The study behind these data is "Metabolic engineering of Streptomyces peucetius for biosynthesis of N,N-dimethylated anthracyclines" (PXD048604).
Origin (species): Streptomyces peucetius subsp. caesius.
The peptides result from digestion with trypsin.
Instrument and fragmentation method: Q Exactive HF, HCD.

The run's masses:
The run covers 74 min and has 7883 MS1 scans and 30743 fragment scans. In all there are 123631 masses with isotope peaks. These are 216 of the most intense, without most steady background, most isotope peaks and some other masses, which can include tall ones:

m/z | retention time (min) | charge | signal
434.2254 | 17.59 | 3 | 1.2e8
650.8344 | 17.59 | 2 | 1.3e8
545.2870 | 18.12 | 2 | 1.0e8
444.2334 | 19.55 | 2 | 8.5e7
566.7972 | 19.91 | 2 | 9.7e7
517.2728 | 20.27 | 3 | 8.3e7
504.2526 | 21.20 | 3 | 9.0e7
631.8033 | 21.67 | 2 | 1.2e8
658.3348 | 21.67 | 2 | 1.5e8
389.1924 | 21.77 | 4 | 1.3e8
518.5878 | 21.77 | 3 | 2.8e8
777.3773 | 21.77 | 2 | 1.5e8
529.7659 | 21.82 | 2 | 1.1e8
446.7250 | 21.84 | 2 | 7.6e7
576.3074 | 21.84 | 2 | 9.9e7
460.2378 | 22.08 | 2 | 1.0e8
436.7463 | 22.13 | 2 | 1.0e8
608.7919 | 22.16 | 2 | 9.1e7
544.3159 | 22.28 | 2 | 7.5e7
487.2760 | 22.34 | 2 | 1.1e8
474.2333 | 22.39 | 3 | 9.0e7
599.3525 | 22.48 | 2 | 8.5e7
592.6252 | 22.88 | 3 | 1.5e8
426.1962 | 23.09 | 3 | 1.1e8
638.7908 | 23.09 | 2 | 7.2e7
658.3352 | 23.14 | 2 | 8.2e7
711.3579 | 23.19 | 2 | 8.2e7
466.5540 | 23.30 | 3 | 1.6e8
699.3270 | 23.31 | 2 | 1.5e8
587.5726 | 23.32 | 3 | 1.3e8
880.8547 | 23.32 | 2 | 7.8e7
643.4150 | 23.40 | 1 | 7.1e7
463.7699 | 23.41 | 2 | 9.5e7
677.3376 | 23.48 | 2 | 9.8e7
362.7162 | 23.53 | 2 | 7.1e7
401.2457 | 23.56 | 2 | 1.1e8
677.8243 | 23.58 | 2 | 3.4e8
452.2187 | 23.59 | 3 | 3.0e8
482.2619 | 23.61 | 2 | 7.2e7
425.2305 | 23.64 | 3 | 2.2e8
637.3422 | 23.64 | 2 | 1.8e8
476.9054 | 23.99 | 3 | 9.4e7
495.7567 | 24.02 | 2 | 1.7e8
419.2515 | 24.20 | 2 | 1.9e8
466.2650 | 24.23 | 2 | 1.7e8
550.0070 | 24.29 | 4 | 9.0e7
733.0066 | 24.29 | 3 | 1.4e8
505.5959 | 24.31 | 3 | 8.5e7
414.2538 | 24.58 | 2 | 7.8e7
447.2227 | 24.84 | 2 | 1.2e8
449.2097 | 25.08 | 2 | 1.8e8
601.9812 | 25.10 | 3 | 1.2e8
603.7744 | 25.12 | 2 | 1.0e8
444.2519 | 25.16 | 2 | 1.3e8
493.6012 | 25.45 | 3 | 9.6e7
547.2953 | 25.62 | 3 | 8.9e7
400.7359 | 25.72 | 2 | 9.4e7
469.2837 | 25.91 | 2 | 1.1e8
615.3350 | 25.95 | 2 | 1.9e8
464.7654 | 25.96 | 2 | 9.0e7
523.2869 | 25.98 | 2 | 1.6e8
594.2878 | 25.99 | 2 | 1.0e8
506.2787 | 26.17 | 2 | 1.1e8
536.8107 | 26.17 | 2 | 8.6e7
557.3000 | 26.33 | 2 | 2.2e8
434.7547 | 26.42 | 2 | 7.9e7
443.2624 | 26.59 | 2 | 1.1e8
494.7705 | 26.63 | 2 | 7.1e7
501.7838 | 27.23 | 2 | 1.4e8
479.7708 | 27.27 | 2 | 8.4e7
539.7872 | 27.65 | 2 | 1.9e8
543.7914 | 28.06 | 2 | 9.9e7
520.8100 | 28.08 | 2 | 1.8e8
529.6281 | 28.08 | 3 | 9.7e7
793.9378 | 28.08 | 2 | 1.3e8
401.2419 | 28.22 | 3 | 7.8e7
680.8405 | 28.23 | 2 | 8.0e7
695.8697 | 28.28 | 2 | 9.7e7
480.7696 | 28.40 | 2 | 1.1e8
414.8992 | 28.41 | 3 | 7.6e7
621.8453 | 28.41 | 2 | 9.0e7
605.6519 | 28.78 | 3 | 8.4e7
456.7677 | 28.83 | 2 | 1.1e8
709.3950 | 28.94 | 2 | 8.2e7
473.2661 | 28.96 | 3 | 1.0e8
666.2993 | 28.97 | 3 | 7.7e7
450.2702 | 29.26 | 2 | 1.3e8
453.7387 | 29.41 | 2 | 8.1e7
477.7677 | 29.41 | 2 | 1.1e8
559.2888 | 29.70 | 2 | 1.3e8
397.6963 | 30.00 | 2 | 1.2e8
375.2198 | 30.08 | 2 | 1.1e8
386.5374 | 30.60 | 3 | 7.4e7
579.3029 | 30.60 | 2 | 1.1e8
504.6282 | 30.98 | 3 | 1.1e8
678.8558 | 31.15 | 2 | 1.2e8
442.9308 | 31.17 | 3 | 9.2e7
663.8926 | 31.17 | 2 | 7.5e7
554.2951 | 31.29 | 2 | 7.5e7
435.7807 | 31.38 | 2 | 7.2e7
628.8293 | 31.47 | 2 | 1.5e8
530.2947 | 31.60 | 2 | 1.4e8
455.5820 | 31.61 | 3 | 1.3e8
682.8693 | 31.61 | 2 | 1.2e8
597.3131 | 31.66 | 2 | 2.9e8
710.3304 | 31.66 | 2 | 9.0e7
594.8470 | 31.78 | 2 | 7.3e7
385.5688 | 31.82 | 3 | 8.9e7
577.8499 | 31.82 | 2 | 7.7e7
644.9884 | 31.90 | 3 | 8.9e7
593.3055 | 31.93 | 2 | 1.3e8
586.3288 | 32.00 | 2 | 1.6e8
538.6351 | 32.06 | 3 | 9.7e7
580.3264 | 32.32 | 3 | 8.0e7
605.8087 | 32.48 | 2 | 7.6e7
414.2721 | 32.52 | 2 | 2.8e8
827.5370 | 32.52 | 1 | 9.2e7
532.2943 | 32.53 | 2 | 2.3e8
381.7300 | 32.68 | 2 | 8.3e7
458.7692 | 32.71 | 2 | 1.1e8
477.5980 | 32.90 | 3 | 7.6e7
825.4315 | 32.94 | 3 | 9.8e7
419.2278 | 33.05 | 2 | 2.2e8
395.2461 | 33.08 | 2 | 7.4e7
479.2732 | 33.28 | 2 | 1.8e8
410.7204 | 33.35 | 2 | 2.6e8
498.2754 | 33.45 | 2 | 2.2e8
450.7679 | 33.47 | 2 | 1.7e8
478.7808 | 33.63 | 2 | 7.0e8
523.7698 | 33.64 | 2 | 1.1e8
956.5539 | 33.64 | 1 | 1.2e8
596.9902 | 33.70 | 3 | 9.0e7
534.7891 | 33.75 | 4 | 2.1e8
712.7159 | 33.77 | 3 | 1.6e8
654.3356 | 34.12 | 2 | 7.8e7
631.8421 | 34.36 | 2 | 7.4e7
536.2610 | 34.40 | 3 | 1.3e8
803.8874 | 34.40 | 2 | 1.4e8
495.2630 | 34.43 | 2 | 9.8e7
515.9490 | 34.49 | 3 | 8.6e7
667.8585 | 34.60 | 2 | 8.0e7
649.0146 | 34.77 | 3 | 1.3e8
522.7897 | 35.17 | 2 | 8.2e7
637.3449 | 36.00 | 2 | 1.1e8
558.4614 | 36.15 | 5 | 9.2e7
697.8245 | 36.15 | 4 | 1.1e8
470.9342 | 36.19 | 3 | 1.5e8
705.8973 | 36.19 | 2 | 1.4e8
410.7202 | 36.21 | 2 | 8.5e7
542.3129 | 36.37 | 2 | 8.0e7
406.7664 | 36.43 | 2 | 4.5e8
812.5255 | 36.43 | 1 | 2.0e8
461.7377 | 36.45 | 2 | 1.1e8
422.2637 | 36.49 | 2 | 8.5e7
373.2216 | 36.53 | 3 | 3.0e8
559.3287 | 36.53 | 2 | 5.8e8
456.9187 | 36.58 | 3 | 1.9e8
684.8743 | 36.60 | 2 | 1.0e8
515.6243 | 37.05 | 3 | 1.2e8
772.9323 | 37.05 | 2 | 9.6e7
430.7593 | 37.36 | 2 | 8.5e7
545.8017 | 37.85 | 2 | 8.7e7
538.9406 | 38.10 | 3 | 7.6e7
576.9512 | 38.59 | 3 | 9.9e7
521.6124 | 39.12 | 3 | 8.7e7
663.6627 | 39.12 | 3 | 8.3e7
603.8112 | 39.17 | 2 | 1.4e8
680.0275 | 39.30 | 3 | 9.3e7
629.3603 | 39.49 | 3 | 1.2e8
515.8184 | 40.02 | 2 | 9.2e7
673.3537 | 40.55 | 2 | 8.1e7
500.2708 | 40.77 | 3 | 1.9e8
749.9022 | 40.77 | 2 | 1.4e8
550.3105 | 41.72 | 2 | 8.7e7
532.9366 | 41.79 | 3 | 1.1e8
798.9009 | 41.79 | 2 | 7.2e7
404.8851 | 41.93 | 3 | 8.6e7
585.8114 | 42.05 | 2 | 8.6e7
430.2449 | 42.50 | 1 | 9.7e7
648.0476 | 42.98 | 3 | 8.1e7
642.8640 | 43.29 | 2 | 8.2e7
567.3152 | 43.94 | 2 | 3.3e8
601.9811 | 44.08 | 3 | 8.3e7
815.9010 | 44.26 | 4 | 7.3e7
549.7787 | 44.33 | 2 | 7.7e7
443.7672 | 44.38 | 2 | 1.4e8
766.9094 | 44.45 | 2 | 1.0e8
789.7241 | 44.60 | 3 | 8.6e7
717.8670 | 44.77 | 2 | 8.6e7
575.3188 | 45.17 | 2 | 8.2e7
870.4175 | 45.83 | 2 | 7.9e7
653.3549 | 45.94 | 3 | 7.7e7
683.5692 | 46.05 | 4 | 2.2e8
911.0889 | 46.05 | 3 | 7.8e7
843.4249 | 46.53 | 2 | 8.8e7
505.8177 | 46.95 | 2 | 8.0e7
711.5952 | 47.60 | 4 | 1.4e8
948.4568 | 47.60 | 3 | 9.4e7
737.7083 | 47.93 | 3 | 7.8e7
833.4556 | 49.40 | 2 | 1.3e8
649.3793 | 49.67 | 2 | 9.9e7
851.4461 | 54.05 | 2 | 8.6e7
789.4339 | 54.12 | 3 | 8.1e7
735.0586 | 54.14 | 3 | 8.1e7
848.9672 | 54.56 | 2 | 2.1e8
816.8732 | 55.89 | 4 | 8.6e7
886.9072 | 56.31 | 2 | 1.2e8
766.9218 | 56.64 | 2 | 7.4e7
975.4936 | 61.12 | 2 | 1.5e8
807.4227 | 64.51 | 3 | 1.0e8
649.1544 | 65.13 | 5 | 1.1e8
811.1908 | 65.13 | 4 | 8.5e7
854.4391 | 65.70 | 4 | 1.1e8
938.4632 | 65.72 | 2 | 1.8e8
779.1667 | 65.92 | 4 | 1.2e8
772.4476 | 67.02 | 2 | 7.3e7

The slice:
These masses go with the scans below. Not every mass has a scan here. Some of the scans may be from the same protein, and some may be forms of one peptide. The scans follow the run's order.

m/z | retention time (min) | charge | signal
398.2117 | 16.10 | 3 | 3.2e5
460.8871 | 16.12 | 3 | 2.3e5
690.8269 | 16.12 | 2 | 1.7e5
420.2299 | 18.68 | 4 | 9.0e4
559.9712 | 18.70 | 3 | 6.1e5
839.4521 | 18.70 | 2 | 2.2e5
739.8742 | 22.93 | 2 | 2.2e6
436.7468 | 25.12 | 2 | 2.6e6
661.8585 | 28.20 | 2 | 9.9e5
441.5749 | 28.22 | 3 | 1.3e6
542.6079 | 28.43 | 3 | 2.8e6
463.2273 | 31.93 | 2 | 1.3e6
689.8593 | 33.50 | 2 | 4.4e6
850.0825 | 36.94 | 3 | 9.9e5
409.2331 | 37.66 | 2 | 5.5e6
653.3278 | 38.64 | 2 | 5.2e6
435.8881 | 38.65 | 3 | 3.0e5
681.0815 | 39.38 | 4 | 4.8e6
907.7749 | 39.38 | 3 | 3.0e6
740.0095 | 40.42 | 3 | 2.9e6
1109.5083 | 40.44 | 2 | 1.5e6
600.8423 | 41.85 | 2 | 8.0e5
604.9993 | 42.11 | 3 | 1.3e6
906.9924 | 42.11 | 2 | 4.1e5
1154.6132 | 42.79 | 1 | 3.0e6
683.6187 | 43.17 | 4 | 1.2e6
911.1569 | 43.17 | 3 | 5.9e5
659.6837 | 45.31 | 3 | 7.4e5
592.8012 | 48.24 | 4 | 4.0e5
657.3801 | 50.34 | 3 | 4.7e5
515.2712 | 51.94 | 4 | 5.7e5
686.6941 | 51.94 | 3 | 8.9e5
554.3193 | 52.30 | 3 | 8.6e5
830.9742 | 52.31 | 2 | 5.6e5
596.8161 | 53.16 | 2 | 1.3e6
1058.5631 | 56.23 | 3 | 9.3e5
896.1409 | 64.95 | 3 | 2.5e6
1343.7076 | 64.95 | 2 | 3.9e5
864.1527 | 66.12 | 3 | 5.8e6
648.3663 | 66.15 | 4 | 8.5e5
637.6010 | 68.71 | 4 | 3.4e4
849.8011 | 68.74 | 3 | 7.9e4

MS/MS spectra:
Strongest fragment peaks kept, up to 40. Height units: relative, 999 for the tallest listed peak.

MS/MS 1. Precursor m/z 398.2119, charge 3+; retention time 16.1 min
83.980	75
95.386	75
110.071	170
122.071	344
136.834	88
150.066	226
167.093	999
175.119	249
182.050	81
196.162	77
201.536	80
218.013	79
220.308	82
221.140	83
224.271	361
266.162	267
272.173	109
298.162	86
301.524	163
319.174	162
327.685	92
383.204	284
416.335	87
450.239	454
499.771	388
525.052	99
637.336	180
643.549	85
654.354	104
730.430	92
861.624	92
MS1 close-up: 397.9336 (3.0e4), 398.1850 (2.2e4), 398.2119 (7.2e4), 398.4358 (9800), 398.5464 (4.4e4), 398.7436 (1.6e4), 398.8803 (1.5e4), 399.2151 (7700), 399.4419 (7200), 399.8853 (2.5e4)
Rank 1: no peptide assigned

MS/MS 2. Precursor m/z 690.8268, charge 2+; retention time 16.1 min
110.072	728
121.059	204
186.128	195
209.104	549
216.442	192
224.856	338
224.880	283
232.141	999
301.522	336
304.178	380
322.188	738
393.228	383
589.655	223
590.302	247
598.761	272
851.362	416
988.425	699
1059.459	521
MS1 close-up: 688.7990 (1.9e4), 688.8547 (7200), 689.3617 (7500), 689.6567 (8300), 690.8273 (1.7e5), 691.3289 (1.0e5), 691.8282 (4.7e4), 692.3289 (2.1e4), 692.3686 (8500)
Rank 1: AIHAHC[+57.0215]TGSVDGR
Est. probability: 0.90
Alternatives: none close
Peak assignments:
ion	m/z
imm(H)	110.07
int HA	209.10
y2	232.14
b3-18	304.18
b3	322.19
b4	393.23
y11^2	598.76
y8	851.36
y9	988.43
y10	1059.46

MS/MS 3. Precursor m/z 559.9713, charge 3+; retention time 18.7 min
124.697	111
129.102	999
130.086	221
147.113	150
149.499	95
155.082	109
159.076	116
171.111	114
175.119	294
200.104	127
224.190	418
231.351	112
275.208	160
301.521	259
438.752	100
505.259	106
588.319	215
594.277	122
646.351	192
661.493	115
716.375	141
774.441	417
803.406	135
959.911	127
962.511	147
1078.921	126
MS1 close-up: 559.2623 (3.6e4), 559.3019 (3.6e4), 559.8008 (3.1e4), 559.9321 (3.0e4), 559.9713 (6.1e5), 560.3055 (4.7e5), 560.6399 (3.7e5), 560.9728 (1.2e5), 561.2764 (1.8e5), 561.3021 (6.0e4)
Rank 1: KLC[+57.0215]SVAGSTSAQNVKK
Est. probability: 0.90
Alternatives: none close
Peak assignments:
ion	m/z
y1-18	129.10
y1-17	130.09
y1	147.11
y2	275.21
b5	588.32
b7	716.38
y7	774.44
b8	803.41
y9	962.51

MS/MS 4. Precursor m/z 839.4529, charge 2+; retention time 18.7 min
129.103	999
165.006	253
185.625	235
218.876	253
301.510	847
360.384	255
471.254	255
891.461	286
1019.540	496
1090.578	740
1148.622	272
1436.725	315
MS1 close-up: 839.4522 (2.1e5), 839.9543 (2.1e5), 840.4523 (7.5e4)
Rank 1: KLC[+57.0215]SVAGSTSAQNVKK
Est. probability: 0.60
Alternatives: anything else - 0.40
Peak assignments:
ion	m/z
y1-18	129.10
y10	1019.54
y11	1090.58
y14	1436.73

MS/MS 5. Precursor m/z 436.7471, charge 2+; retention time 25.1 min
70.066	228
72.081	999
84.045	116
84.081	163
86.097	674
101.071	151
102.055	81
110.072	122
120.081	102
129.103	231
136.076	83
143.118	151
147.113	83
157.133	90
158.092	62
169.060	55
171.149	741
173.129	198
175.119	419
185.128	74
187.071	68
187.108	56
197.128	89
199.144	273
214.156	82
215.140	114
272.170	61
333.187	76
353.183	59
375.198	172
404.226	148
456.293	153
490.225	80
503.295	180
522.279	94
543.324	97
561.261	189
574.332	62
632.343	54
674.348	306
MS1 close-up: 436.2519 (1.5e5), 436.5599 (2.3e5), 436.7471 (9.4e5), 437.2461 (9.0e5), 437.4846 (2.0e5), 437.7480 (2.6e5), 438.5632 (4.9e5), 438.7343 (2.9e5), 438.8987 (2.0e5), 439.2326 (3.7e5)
Rank 1: VVLADAER
Est. probability: 0.99
Alternatives: none close
Peak assignments:
ion	m/z
imm(V)	72.08
imm(E-18)	84.05
imm(L/I)	86.10
imm(E)	102.06
int LA-28	157.13
y1-17	158.09
a2	171.15
y1	175.12
int LA	185.13
int AD	187.07
b2	199.14
y3	375.20
y4	490.23
y5	561.26
y6	674.35

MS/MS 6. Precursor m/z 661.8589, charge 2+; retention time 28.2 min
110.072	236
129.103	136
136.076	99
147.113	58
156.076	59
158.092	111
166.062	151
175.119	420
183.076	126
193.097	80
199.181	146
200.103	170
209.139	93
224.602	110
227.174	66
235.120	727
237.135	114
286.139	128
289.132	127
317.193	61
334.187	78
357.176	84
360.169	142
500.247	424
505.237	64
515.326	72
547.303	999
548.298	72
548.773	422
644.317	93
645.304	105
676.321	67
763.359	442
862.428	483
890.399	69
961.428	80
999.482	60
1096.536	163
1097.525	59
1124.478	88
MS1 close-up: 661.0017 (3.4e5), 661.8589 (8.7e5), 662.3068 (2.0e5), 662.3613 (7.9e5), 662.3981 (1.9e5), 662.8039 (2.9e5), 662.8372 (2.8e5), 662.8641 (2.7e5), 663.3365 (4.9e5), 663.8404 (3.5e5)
Rank 1: ILPHVSTEEAAR
Est. probability: 0.99
Alternatives: none close
Peak assignments:
ion	m/z
imm(H)	110.07
y1-17	158.09
y1	175.12
a2	199.18
int HV-28	209.14
b2	227.17
int PH	235.12
int HV	237.14
y3	317.19
int PHV	334.19
y9^2	500.25
y10^2	548.77
y6	676.32
y7	763.36
y8	862.43
y9	999.48
y10	1096.54

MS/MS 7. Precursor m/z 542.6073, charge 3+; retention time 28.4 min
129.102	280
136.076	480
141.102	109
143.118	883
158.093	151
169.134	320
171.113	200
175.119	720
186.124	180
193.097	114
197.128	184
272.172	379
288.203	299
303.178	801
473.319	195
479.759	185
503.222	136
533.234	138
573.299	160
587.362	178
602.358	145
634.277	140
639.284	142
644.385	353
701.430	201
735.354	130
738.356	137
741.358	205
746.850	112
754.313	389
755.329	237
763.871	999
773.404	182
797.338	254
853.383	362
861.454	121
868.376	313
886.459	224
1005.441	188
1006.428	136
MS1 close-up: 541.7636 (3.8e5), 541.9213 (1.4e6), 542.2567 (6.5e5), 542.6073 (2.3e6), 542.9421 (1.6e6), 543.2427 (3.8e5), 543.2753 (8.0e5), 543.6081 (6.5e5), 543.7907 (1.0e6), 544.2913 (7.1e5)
Rank 1: unknown

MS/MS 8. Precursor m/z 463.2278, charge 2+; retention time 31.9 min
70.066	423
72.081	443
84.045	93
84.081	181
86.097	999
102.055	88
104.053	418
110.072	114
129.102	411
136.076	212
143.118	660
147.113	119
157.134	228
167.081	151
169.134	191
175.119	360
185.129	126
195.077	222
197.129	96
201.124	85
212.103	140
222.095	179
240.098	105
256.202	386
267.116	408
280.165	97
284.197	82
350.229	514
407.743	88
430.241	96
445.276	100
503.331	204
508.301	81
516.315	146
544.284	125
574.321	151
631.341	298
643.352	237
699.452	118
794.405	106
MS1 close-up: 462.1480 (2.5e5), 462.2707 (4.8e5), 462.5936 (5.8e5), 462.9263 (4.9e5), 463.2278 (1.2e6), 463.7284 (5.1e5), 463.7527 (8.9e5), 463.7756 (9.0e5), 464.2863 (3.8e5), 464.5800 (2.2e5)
Rank 1: MYDEIVR
Est. probability: 0.98
Alternatives: none close
From: RelA/SpoT family protein (OGH68_06210, A0ABY6I529)
Peak assignments:
ion	m/z
imm(V)	72.08
imm(E-18)	84.05
imm(L/I)	86.10
imm(E)	102.06
imm(M)	104.05
imm(Y)	136.08
y1	175.12
a2	267.12
y4	516.32
y5	631.34
y6	794.41

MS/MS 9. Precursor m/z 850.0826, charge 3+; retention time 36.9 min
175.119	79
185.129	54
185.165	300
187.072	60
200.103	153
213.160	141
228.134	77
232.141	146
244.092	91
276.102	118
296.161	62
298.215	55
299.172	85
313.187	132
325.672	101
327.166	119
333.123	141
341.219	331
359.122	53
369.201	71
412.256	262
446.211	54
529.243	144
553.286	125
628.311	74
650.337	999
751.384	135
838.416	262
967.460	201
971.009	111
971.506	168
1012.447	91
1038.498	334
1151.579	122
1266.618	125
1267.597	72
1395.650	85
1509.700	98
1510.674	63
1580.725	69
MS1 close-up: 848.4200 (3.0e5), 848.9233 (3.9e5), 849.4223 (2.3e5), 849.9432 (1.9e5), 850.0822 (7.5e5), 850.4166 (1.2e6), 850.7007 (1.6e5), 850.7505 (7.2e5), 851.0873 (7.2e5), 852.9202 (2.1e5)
Rank 1: LVQALGGEEAANEDIAESTPPSHGR
Est. probability: 0.99
Alternatives: none close
From: RelA/SpoT family protein (OGH68_06210, A0ABY6I529)
Peak assignments:
ion	m/z
y1	175.12
int AL	185.13
a2	185.17
int GE	187.07
int QA	200.10
b2	213.16
int VQ	228.13
y2	232.14
int NE	244.09
int TPP	296.16
int VQA	299.17
int QAL	313.19
y6^2	325.67
b3	341.22
int NED	359.12
y3	369.20
b4	412.26
y5	553.29
y6	650.34
y7	751.38
y8	838.42
y9	967.46
y20^2	1012.45
y10	1038.50
y11	1151.58
y12	1266.62
y13	1395.65
y14	1509.70
y15	1580.73

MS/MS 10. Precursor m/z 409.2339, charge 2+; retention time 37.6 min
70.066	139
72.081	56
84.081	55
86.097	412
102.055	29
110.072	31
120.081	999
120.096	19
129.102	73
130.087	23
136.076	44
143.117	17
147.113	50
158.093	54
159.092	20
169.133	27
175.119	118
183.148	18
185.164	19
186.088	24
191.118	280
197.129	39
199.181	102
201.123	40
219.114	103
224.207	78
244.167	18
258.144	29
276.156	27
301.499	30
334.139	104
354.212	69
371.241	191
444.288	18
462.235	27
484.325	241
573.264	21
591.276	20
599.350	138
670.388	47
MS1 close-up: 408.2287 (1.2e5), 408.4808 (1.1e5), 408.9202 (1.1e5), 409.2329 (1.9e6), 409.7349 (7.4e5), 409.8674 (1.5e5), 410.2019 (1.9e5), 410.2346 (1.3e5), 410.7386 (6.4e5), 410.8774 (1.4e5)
Rank 1: FADLPVR
Est. probability: 0.99
Alternatives: none close
From: 3-oxoacyl-[acyl-carrier-protein] synthase 2 (OGH68_10895, A0ABY6I6U0)
Peak assignments:
ion	m/z
imm(P)	70.07
imm(V)	72.08
imm(L/I)	86.10
imm(F)	120.08
y1-17	158.09
int PV-28	169.13
y1	175.12
a2	191.12
int PV	197.13
b2	219.11
b3	334.14
y3-17	354.21
y3	371.24
y4	484.33
y5	599.35
y6	670.39

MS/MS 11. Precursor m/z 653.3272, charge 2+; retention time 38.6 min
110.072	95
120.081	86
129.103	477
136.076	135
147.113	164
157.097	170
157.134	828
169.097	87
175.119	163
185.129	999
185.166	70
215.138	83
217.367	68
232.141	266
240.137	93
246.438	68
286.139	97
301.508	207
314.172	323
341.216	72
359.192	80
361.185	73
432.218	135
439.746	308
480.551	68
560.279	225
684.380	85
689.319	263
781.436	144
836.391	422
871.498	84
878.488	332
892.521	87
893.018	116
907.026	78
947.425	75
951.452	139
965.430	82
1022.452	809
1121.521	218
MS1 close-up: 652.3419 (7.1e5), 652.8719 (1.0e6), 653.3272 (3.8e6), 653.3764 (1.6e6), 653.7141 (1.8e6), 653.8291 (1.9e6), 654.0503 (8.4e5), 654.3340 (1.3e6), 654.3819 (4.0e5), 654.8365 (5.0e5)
Rank 1: ALVGEFEQAEGR
Est. probability: 0.99
Alternatives: none close
Peak assignments:
ion	m/z
imm(F)	120.08
int VG-28	129.10
int VG	157.10
a2	157.13
y1	175.12
b2	185.13
y2	232.14
int VGE	286.14
b4	341.22
y3	361.19
y4	432.22
y5	560.28
y6	689.32
y7	836.39
y8-18	947.43
y8	965.43
y9	1022.45
y10	1121.52

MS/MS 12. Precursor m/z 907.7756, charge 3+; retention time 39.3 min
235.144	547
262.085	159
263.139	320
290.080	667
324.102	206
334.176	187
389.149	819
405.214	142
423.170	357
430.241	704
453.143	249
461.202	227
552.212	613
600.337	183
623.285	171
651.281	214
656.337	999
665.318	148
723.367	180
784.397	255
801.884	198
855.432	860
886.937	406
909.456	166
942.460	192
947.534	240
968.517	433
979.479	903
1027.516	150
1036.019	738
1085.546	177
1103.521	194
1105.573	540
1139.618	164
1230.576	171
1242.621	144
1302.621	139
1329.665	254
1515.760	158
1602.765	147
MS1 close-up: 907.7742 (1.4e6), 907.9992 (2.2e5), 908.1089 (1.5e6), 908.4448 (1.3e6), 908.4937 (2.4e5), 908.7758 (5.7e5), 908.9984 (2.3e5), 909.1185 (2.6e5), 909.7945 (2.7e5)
Rank 1: VYC[+57.0215]EVLGQGLSADSHHIAQPEPTGR
Est. probability: 0.99
Alternatives: none close
From: 3-oxoacyl-[acyl-carrier-protein] synthase 2 (OGH68_10895, A0ABY6I6U0)
Peak assignments:
ion	m/z
a2	235.14
int C[+57.0215]E-28	262.09
b2	263.14
int C[+57.0215]E	290.08
int YC[+57.0215]	324.10
int C[+57.0215]EV	389.15
b3	423.17
y4	430.24
int YC[+57.0215]E	453.14
b4	552.21
a5	623.29
b5	651.28
y6	656.34
y7	784.40
y15^2	801.88
y8	855.43
y17^2	886.94
y18-17^2	942.46
y9	968.52
y19^2	979.48
y20-17^2	1027.52
y20^2	1036.02
y21^2	1085.55
y10	1105.57
y24-18^2	1302.62
y12	1329.67
y15	1602.77

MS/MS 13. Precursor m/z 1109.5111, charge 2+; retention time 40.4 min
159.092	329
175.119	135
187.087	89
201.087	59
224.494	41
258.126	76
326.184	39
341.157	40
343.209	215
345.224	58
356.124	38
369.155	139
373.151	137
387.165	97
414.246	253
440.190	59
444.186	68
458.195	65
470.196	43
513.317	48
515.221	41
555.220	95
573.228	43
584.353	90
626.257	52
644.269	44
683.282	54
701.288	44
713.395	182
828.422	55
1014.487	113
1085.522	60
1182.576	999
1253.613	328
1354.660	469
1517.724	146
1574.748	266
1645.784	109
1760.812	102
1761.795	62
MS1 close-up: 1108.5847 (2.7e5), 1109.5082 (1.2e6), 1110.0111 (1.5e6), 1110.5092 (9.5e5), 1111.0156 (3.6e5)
Rank 1: EAWADAGYTAPAGEDEAVAPAR
Est. probability: 0.99
Alternatives: none close
From: 3-oxoacyl-[acyl-carrier-protein] synthase 2 (OGH68_10895, A0ABY6I6U0)
Peak assignments:
ion	m/z
imm(W)	159.09
y1	175.12
b2	201.09
int AW	258.13
y3-17	326.18
y3	343.21
b3-18	369.16
int WAD	373.15
b3	387.17
y4	414.25
b4-18	440.19
int AWAD	444.19
y5	513.32
b5-18	555.22
b5	573.23
y6	584.35
b6-18	626.26
b6	644.27
b7-18	683.28
b7	701.29
y7	713.40
y8	828.42
y10	1014.49
y11	1085.52
y12	1182.58
y13	1253.61
y14	1354.66
y15	1517.72
y16	1574.75
y17	1645.78
y18	1760.81

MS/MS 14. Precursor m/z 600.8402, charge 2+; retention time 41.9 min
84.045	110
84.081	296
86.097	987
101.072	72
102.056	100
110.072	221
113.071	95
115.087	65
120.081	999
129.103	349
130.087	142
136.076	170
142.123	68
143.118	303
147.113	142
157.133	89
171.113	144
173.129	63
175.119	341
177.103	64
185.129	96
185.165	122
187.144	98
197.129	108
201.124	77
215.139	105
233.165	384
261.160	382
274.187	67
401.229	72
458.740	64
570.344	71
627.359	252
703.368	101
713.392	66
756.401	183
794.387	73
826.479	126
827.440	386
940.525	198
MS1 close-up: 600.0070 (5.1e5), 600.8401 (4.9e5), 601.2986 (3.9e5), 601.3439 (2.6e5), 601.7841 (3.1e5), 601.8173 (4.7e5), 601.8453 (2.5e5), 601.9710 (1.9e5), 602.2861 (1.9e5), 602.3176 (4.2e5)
Rank 1: LFIAEGPQAVR
Est. probability: 0.90
Alternatives: LFLAEGPQAVR - 0.10
From: RNA methyltransferase (OGH68_06655, A0ABY6I611)
Peak assignments, assuming the first:
ion	m/z
imm(E-18)	84.05
imm(L/I)	86.10
imm(Q)	101.07
imm(E)	102.06
imm(F)	120.08
int AV-28	143.12
int IA-28	157.13
int AV	171.11
y1	175.12
int IA	185.13
a2	233.17
b2	261.16
y2	274.19
y6	627.36
y7	756.40
y8	827.44
y9	940.53

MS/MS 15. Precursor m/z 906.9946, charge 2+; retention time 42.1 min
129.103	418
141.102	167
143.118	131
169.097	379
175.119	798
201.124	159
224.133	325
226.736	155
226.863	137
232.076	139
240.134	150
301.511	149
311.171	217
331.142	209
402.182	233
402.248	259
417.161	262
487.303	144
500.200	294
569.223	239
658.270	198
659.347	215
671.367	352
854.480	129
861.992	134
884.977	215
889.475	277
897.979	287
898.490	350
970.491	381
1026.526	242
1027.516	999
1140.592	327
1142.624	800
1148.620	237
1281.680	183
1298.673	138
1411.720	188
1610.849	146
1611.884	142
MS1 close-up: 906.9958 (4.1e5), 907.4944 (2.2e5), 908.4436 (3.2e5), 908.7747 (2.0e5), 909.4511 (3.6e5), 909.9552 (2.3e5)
Rank 1: GIC[+57.0215]AIRPGVTGLSENIR
Est. probability: 0.90
Alternatives: none close
Peak assignments:
ion	m/z
a2	143.12
y1	175.12
b3	331.14
b4	402.18
y3	402.25
b6	671.37
y8	889.48
precursor-18^2	897.98
precursor-17^2	898.49
y11	1142.62
y12-17	1281.68
b14	1411.72

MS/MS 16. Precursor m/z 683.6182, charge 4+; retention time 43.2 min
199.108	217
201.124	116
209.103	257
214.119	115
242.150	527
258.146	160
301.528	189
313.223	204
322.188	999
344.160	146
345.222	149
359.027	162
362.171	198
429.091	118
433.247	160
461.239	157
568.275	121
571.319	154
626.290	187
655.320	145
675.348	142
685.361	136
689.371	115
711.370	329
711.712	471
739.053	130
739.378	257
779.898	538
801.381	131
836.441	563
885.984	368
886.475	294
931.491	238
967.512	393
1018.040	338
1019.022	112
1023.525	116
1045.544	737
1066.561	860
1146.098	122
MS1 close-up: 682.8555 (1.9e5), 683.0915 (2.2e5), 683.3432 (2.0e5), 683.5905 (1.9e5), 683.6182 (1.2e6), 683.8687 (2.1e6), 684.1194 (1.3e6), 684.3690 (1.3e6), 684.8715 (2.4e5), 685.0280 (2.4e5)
Rank 1: AIGVTGTPTYVIGGERLDGGKSQEGLR
Est. probability: 0.90
Alternatives: none close
Peak assignments:
ion	m/z
int TP	199.11
int VT	201.12
b3	242.15
int GVT	258.15
int PTY-18	344.16
y3	345.22
int PTY	362.17
int YVIG	433.25
int PTYV	461.24
y6	689.37
y20^3	711.37
y15^2	779.90
y16^2	836.44
y17^2	885.98
y9	931.49
y18^2	967.51
y19^2	1018.04
y20^2	1066.56

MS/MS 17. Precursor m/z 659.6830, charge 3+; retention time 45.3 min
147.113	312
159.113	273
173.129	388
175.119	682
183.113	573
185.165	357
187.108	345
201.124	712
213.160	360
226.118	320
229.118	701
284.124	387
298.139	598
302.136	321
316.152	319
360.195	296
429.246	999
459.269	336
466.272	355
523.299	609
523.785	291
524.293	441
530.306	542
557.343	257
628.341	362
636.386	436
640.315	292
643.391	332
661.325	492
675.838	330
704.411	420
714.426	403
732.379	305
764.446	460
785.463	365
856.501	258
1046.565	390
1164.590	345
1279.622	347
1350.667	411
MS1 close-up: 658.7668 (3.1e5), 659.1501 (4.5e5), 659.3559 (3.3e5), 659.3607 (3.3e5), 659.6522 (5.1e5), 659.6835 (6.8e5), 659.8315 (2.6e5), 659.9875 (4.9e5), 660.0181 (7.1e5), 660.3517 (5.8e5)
Rank 1: not identified

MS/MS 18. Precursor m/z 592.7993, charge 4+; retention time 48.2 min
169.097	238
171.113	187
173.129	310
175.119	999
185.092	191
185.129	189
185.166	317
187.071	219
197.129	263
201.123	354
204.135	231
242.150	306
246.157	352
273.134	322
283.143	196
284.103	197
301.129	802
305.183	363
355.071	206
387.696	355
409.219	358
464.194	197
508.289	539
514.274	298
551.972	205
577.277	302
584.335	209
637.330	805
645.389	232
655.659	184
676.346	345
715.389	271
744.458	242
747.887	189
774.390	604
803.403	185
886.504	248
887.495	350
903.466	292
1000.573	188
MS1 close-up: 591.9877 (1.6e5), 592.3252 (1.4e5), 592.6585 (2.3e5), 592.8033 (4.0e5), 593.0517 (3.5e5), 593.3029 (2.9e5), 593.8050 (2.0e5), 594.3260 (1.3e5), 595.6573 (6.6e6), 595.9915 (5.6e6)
Rank 1: GALYHYFGSKEDLLHEVYAR
Est. probability: 0.90
Alternatives: none close
Peak assignments:
ion	m/z
y1	175.12
b3	242.15
y2	246.16
y6^2	387.70
y3	409.22
int YHY	464.19
y4	508.29
int LYHY	577.28
y5	637.33
y6	774.39

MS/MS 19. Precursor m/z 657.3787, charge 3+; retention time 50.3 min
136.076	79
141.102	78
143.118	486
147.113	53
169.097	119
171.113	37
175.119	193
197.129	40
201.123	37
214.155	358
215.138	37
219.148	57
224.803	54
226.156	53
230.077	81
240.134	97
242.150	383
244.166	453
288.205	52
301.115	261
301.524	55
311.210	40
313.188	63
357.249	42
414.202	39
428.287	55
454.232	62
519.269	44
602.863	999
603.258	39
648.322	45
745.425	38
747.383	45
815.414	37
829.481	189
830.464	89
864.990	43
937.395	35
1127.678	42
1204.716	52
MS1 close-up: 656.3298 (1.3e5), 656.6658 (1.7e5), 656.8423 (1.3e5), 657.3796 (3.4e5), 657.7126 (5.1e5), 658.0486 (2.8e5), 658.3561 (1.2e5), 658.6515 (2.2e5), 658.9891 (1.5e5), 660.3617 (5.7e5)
Rank 1: [+57.0215]-IAAPAAVDPGEVLPRPLAR
Est. probability: 0.35
Alternatives: anything else - 0.65
From: 3-oxoacyl-[acyl-carrier-protein] synthase 2 (OGH68_10895, A0ABY6I6U0), if the peptide is right
Peak assignments:
ion	m/z
int AP-28	141.10
a1	143.12
int AP	169.10
b1	171.11
y1	175.12
a2	214.16
int AAP	240.13
b2	242.15
b3	313.19
int PAAVD	454.23
y11^2	602.86
y14^2	745.43
y16^2	829.48
y17^2	864.99
y11	1204.72

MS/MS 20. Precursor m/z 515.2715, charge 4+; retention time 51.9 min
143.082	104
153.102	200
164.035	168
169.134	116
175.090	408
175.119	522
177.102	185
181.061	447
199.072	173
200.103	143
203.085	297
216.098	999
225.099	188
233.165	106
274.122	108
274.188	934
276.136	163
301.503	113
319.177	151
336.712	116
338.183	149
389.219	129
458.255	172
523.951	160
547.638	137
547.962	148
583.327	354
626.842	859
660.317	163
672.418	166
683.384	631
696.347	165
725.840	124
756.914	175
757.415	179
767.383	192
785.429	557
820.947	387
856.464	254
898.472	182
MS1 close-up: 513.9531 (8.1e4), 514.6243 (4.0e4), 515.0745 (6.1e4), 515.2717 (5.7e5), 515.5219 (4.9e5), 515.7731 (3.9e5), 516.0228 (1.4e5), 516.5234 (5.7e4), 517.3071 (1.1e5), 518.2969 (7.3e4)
Rank 1: SQMAAGFLSHLAGDRIEVR
Est. probability: 0.99
Alternatives: none close
Peak assignments:
ion	m/z
int AA	143.08
int MA-28	175.09
y1	175.12
b2-17	199.07
int AAG	200.10
int MA	203.09
b2	216.10
int SH	225.10
int MAA	274.12
y2	274.19
int AGF	276.14
y5^2	336.71
int LSH	338.18
y10^3	389.22
y8^2	458.26
y14^3	523.95
y15^3	547.64
y10^2	583.33
y11^2	626.84
y5	672.42
y12^2	683.38
y13^2	756.91
y13^2 isotope	757.42
y14^2	785.43
y15^2	820.95
y16^2	856.46
y8-17	898.47

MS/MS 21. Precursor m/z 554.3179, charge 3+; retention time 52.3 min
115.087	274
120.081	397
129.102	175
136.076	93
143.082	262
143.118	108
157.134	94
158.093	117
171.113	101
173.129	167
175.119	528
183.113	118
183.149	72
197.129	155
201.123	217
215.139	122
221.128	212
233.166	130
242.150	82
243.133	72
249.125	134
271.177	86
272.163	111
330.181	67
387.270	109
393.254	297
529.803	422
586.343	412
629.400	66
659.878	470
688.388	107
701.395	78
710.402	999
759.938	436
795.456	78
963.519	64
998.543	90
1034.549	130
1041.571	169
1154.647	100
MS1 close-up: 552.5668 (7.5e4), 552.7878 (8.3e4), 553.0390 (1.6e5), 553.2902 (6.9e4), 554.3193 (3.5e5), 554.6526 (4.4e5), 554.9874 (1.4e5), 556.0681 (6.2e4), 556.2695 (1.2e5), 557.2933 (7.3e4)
Rank 1: AAVTFLGTDRIEVLR
Est. probability: 0.99
Alternatives: none close
From: Suppressor of fused domain protein (OGH68_24090, A0ABY6IEU2)
Peak assignments:
ion	m/z
a2	115.09
imm(F)	120.08
b2	143.08
int AV-28	143.12
y1-17	158.09
int AV	171.11
int VT-28	173.13
y1	175.12
int VT-18	183.11
int VT	201.12
int IE-28	215.14
int TF-28	221.13
b3	242.15
int IE	243.13
int TF	249.13
y2-17	271.18
int AVT	272.16
y3	387.27
y6^2	393.25
y9^2	529.80
y10^2	586.34
y5	629.40
y11^2	659.88
y12-18^2	701.40
y12^2	710.40
y13^2	759.94
y14^2	795.46
y9-17	1041.57
y10-17	1154.65

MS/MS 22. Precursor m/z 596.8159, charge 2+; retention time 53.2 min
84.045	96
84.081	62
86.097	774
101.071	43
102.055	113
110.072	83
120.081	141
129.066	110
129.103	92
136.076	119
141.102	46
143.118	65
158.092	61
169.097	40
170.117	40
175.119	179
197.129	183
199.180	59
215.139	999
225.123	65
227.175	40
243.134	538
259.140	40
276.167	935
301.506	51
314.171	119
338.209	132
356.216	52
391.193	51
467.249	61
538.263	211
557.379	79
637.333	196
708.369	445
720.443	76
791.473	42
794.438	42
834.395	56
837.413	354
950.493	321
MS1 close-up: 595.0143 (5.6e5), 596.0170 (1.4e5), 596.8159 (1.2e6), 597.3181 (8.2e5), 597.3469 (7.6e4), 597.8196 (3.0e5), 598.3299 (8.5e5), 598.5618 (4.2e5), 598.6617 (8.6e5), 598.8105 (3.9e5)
Rank 1: IEVVDYDLAR
Est. probability: 0.55
Alternatives: anything else - 0.45
Peak assignments:
ion	m/z
imm(E-18)	84.05
imm(L/I)	86.10
imm(E)	102.06
imm(Y)	136.08
y1-17	158.09
y1	175.12
a2	215.14
b2-18	225.12
b2	243.13
int VVD	314.17
y5	637.33
b7	834.40
y8	950.49

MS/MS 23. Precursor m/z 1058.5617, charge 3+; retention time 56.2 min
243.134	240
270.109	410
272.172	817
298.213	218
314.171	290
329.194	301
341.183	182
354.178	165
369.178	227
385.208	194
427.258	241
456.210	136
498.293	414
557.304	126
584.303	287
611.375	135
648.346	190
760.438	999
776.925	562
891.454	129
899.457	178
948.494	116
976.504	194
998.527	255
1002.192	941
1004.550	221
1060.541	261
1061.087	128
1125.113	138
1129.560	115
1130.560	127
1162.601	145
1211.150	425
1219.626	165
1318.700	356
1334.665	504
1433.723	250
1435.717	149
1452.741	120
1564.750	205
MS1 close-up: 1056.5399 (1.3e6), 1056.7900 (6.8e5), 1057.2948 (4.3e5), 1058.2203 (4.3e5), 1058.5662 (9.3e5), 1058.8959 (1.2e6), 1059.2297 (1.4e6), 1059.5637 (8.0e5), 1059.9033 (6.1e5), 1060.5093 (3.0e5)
Rank 1: ALLEALGDKAKDGQVVMVN[+0.9840]GSVTDPNAALFK at M+1
Est. probability: 0.90
Alternatives: none close
Peak assignments:
ion	m/z
b3	298.21
int LEA	314.17
int PNAA	354.18
b4	427.26
b5	498.29
b6	611.38
y7	760.44
y9	976.50
y11	1162.60
y12	1219.63
y13	1334.67
y14	1433.72
y15	1564.75

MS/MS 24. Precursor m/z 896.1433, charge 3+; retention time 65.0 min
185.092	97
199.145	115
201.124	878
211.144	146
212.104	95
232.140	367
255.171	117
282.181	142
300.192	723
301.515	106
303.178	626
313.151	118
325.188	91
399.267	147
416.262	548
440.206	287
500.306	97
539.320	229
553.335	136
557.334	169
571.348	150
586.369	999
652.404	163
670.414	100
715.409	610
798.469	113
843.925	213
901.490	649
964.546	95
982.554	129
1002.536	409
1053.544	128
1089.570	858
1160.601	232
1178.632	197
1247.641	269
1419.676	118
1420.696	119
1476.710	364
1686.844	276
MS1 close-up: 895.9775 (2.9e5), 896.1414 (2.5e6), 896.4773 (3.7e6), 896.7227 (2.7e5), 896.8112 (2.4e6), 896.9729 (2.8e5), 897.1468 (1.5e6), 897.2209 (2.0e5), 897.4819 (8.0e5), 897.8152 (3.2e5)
Rank 1: TVVVTGIGATTPLGGDSASTWEGLIAGR
Est. probability: 0.99
Alternatives: none close
From: 3-oxoacyl-[acyl-carrier-protein] synthase 2 (OGH68_10895, A0ABY6I6U0)
Peak assignments:
ion	m/z
int VV	199.15
b2	201.12
int PL	211.14
y2	232.14
b3-18	282.18
b3	300.19
y3	303.18
int PLGG	325.19
y4	416.26
b5	500.31
b6-18	539.32
b6	557.33
y6	586.37
b7-18	652.40
b7	670.41
y7	715.41
b9	798.47
y17^2	843.93
y8	901.49
b11-18	982.55
y9	1002.54
y10	1089.57
y11	1160.60
y12	1247.64
y14	1419.68
y15	1476.71
y17	1686.84

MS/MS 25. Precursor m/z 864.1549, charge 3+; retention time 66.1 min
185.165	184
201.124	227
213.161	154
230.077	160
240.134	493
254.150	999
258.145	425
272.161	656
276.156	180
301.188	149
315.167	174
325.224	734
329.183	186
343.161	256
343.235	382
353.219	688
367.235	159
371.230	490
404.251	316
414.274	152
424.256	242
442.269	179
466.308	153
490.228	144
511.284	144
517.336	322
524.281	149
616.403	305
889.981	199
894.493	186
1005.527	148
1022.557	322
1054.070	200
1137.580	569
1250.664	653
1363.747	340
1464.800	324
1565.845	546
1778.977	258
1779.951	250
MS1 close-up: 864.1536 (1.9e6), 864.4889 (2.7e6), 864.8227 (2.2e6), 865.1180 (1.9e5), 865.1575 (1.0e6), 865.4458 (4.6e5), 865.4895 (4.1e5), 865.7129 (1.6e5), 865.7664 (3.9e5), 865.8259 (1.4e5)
Rank 1: LGTVIASGIGGVTTLLDQYDVLKEK
Est. probability: 0.99
Alternatives: none close
From: 3-oxoacyl-[acyl-carrier-protein] synthase 2 (OGH68_10895, A0ABY6I6U0)
Peak assignments:
ion	m/z
int VI-28	185.17
int TV	201.12
int VI	213.16
b3-18	254.15
y2-18	258.15
b3	272.16
y2	276.16
int SGIG	315.17
int IASG	329.18
a4	343.24
b4-18	353.22
b4	371.23
y3	404.25
b5-18	466.31
y4	517.34
y5	616.40
y16^2	889.98
y7	894.49
y8-17	1005.53
y8	1022.56
y20^2	1054.07
y9	1137.58
y10	1250.66
y11	1363.75
y12	1464.80
y13	1565.85

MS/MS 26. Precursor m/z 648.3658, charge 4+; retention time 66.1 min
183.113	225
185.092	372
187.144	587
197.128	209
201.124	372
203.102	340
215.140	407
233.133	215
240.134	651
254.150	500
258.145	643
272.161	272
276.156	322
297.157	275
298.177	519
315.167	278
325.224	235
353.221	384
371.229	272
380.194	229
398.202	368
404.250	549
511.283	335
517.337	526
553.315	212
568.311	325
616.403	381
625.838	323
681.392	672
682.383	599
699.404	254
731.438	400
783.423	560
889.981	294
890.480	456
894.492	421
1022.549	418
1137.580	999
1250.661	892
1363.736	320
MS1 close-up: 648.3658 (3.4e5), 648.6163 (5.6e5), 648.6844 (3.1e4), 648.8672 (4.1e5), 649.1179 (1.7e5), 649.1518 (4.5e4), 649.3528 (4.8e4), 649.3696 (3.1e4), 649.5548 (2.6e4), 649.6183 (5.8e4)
The same neutral mass as scan 25, at another charge and at about the same time. The peaks in common include scan 25's y4, y5, y7, y8, y9, y10, y11 and y16^2.
Rank 1: LGTVIASGIGGVTTLLDQYDVLKEK
Est. probability: 0.99
Alternatives: none close
From: 3-oxoacyl-[acyl-carrier-protein] synthase 2 (OGH68_10895, A0ABY6I6U0)
Peak assignments:
ion	m/z
int TV-18	183.11
int TT-18	185.09
int TL-28	187.14
int TL-18	197.13
int TV	201.12
int TT	203.10
int TL	215.14
b3-18	254.15
y2-18	258.15
b3	272.16
y2	276.16
int SGIG	315.17
b4-18	353.22
b4	371.23
y3	404.25
y4	517.34
y5	616.40
y10^2	625.84
b8-18	681.39
y11^2	682.38
b8	699.40
y6	731.44
y13^2	783.42
y16^2	889.98
y16^2 isotope	890.48
y7	894.49
y8	1022.55
y9	1137.58
y10	1250.66
y11	1363.74

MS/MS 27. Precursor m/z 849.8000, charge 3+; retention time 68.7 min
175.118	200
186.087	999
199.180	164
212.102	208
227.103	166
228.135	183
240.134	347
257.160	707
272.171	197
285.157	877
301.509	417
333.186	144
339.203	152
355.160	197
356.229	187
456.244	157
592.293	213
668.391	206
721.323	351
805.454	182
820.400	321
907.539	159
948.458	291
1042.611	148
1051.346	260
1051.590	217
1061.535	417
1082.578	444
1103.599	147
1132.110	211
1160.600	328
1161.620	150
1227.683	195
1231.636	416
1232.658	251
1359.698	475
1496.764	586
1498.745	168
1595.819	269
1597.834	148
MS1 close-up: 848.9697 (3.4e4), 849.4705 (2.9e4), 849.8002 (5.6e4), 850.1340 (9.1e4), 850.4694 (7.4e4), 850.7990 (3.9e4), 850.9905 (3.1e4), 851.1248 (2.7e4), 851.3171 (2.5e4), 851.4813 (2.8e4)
Rank 1: GGAVVGGLDLLVHQAVLQVEQMTGR
Est. probability: 0.99
Alternatives: none close
Peak assignments:
ion	m/z
y1	175.12
b3	186.09
int QV	228.14
a4	257.16
b4	285.16
y3	333.19
y5	592.29
y6	721.32
y7	820.40
y8	948.46
y9	1061.54
y20^2	1082.58
y21^2	1132.11
y10	1160.60
y11	1231.64
y12	1359.70
y13	1496.76
y14	1595.82

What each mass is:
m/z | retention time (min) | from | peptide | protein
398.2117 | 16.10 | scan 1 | no label | -
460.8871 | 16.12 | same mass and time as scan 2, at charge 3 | AIHAHC[+57.0215]TGSVDGR | -
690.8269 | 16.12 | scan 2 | AIHAHC[+57.0215]TGSVDGR | -
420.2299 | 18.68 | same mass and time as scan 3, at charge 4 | KLC[+57.0215]SVAGSTSAQNVKK | -
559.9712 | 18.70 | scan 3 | KLC[+57.0215]SVAGSTSAQNVKK | -
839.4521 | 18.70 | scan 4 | KLC[+57.0215]SVAGSTSAQNVKK (uncertain) | -
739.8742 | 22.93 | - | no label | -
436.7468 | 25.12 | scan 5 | VVLADAER | -
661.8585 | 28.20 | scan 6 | ILPHVSTEEAAR | -
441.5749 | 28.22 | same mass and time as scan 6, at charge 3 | ILPHVSTEEAAR | -
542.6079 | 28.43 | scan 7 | no label | -
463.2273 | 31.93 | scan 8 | MYDEIVR | RelA/SpoT family protein (A0ABY6I529)
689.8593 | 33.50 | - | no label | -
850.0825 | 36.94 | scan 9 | LVQALGGEEAANEDIAESTPPSHGR | RelA/SpoT family protein (A0ABY6I529)
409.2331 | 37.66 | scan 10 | FADLPVR | 3-oxoacyl-[acyl-carrier-protein] synthase 2 (A0ABY6I6U0)
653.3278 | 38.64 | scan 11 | ALVGEFEQAEGR | -
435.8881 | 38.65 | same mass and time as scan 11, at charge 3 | ALVGEFEQAEGR | -
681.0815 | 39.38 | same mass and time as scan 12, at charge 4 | VYC[+57.0215]EVLGQGLSADSHHIAQPEPTGR | 3-oxoacyl-[acyl-carrier-protein] synthase 2 (A0ABY6I6U0)
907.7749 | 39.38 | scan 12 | VYC[+57.0215]EVLGQGLSADSHHIAQPEPTGR | 3-oxoacyl-[acyl-carrier-protein] synthase 2 (A0ABY6I6U0)
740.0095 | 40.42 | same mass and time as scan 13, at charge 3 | EAWADAGYTAPAGEDEAVAPAR | 3-oxoacyl-[acyl-carrier-protein] synthase 2 (A0ABY6I6U0)
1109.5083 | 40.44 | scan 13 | EAWADAGYTAPAGEDEAVAPAR | 3-oxoacyl-[acyl-carrier-protein] synthase 2 (A0ABY6I6U0)
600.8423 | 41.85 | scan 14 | LFIAEGPQAVR | RNA methyltransferase (A0ABY6I611)
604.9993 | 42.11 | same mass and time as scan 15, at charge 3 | GIC[+57.0215]AIRPGVTGLSENIR | -
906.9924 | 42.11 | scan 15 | GIC[+57.0215]AIRPGVTGLSENIR | -
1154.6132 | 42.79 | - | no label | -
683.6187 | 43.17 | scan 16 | AIGVTGTPTYVIGGERLDGGKSQEGLR | -
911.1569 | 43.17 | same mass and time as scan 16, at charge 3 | AIGVTGTPTYVIGGERLDGGKSQEGLR | -
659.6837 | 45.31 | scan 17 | no label | -
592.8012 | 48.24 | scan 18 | GALYHYFGSKEDLLHEVYAR | -
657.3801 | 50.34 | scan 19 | [+57.0215]-IAAPAAVDPGEVLPRPLAR (only a guess) | 3-oxoacyl-[acyl-carrier-protein] synthase 2 (A0ABY6I6U0), if the peptide is right
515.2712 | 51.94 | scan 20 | SQMAAGFLSHLAGDRIEVR | -
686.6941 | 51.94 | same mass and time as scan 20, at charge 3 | SQMAAGFLSHLAGDRIEVR | -
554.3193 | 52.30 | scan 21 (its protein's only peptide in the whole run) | AAVTFLGTDRIEVLR | Suppressor of fused domain protein (A0ABY6IEU2) (rests on one peptide)
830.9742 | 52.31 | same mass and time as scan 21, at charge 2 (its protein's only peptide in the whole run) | AAVTFLGTDRIEVLR | Suppressor of fused domain protein (A0ABY6IEU2) (rests on one peptide)
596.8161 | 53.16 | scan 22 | IEVVDYDLAR (uncertain) | -
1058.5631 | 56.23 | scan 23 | ALLEALGDKAKDGQVVMVN[+0.9840]GSVTDPNAALFK at M+1 | -
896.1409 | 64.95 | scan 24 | TVVVTGIGATTPLGGDSASTWEGLIAGR | 3-oxoacyl-[acyl-carrier-protein] synthase 2 (A0ABY6I6U0)
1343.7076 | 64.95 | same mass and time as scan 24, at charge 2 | TVVVTGIGATTPLGGDSASTWEGLIAGR | 3-oxoacyl-[acyl-carrier-protein] synthase 2 (A0ABY6I6U0)
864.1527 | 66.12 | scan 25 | LGTVIASGIGGVTTLLDQYDVLKEK | 3-oxoacyl-[acyl-carrier-protein] synthase 2 (A0ABY6I6U0)
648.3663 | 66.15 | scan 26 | LGTVIASGIGGVTTLLDQYDVLKEK | 3-oxoacyl-[acyl-carrier-protein] synthase 2 (A0ABY6I6U0)
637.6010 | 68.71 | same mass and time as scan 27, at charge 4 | GGAVVGGLDLLVHQAVLQVEQMTGR | -
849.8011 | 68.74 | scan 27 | GGAVVGGLDLLVHQAVLQVEQMTGR | -

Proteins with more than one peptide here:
- Scans 8 and 9: 2 peptides of RelA/SpoT family protein (OGH68_06210, A0ABY6I529). These scans cover residues 277-283 and 644-668 of its 827 residues.
- Scans 10, 12, 13, 24, 25 and 26: 5 peptides of 3-oxoacyl-[acyl-carrier-protein] synthase 2 (OGH68_10895, A0ABY6I6U0). These scans cover residues 7-34, 45-51, 85-131 and 260-284 of its 420 residues. Scan 19 may belong here too.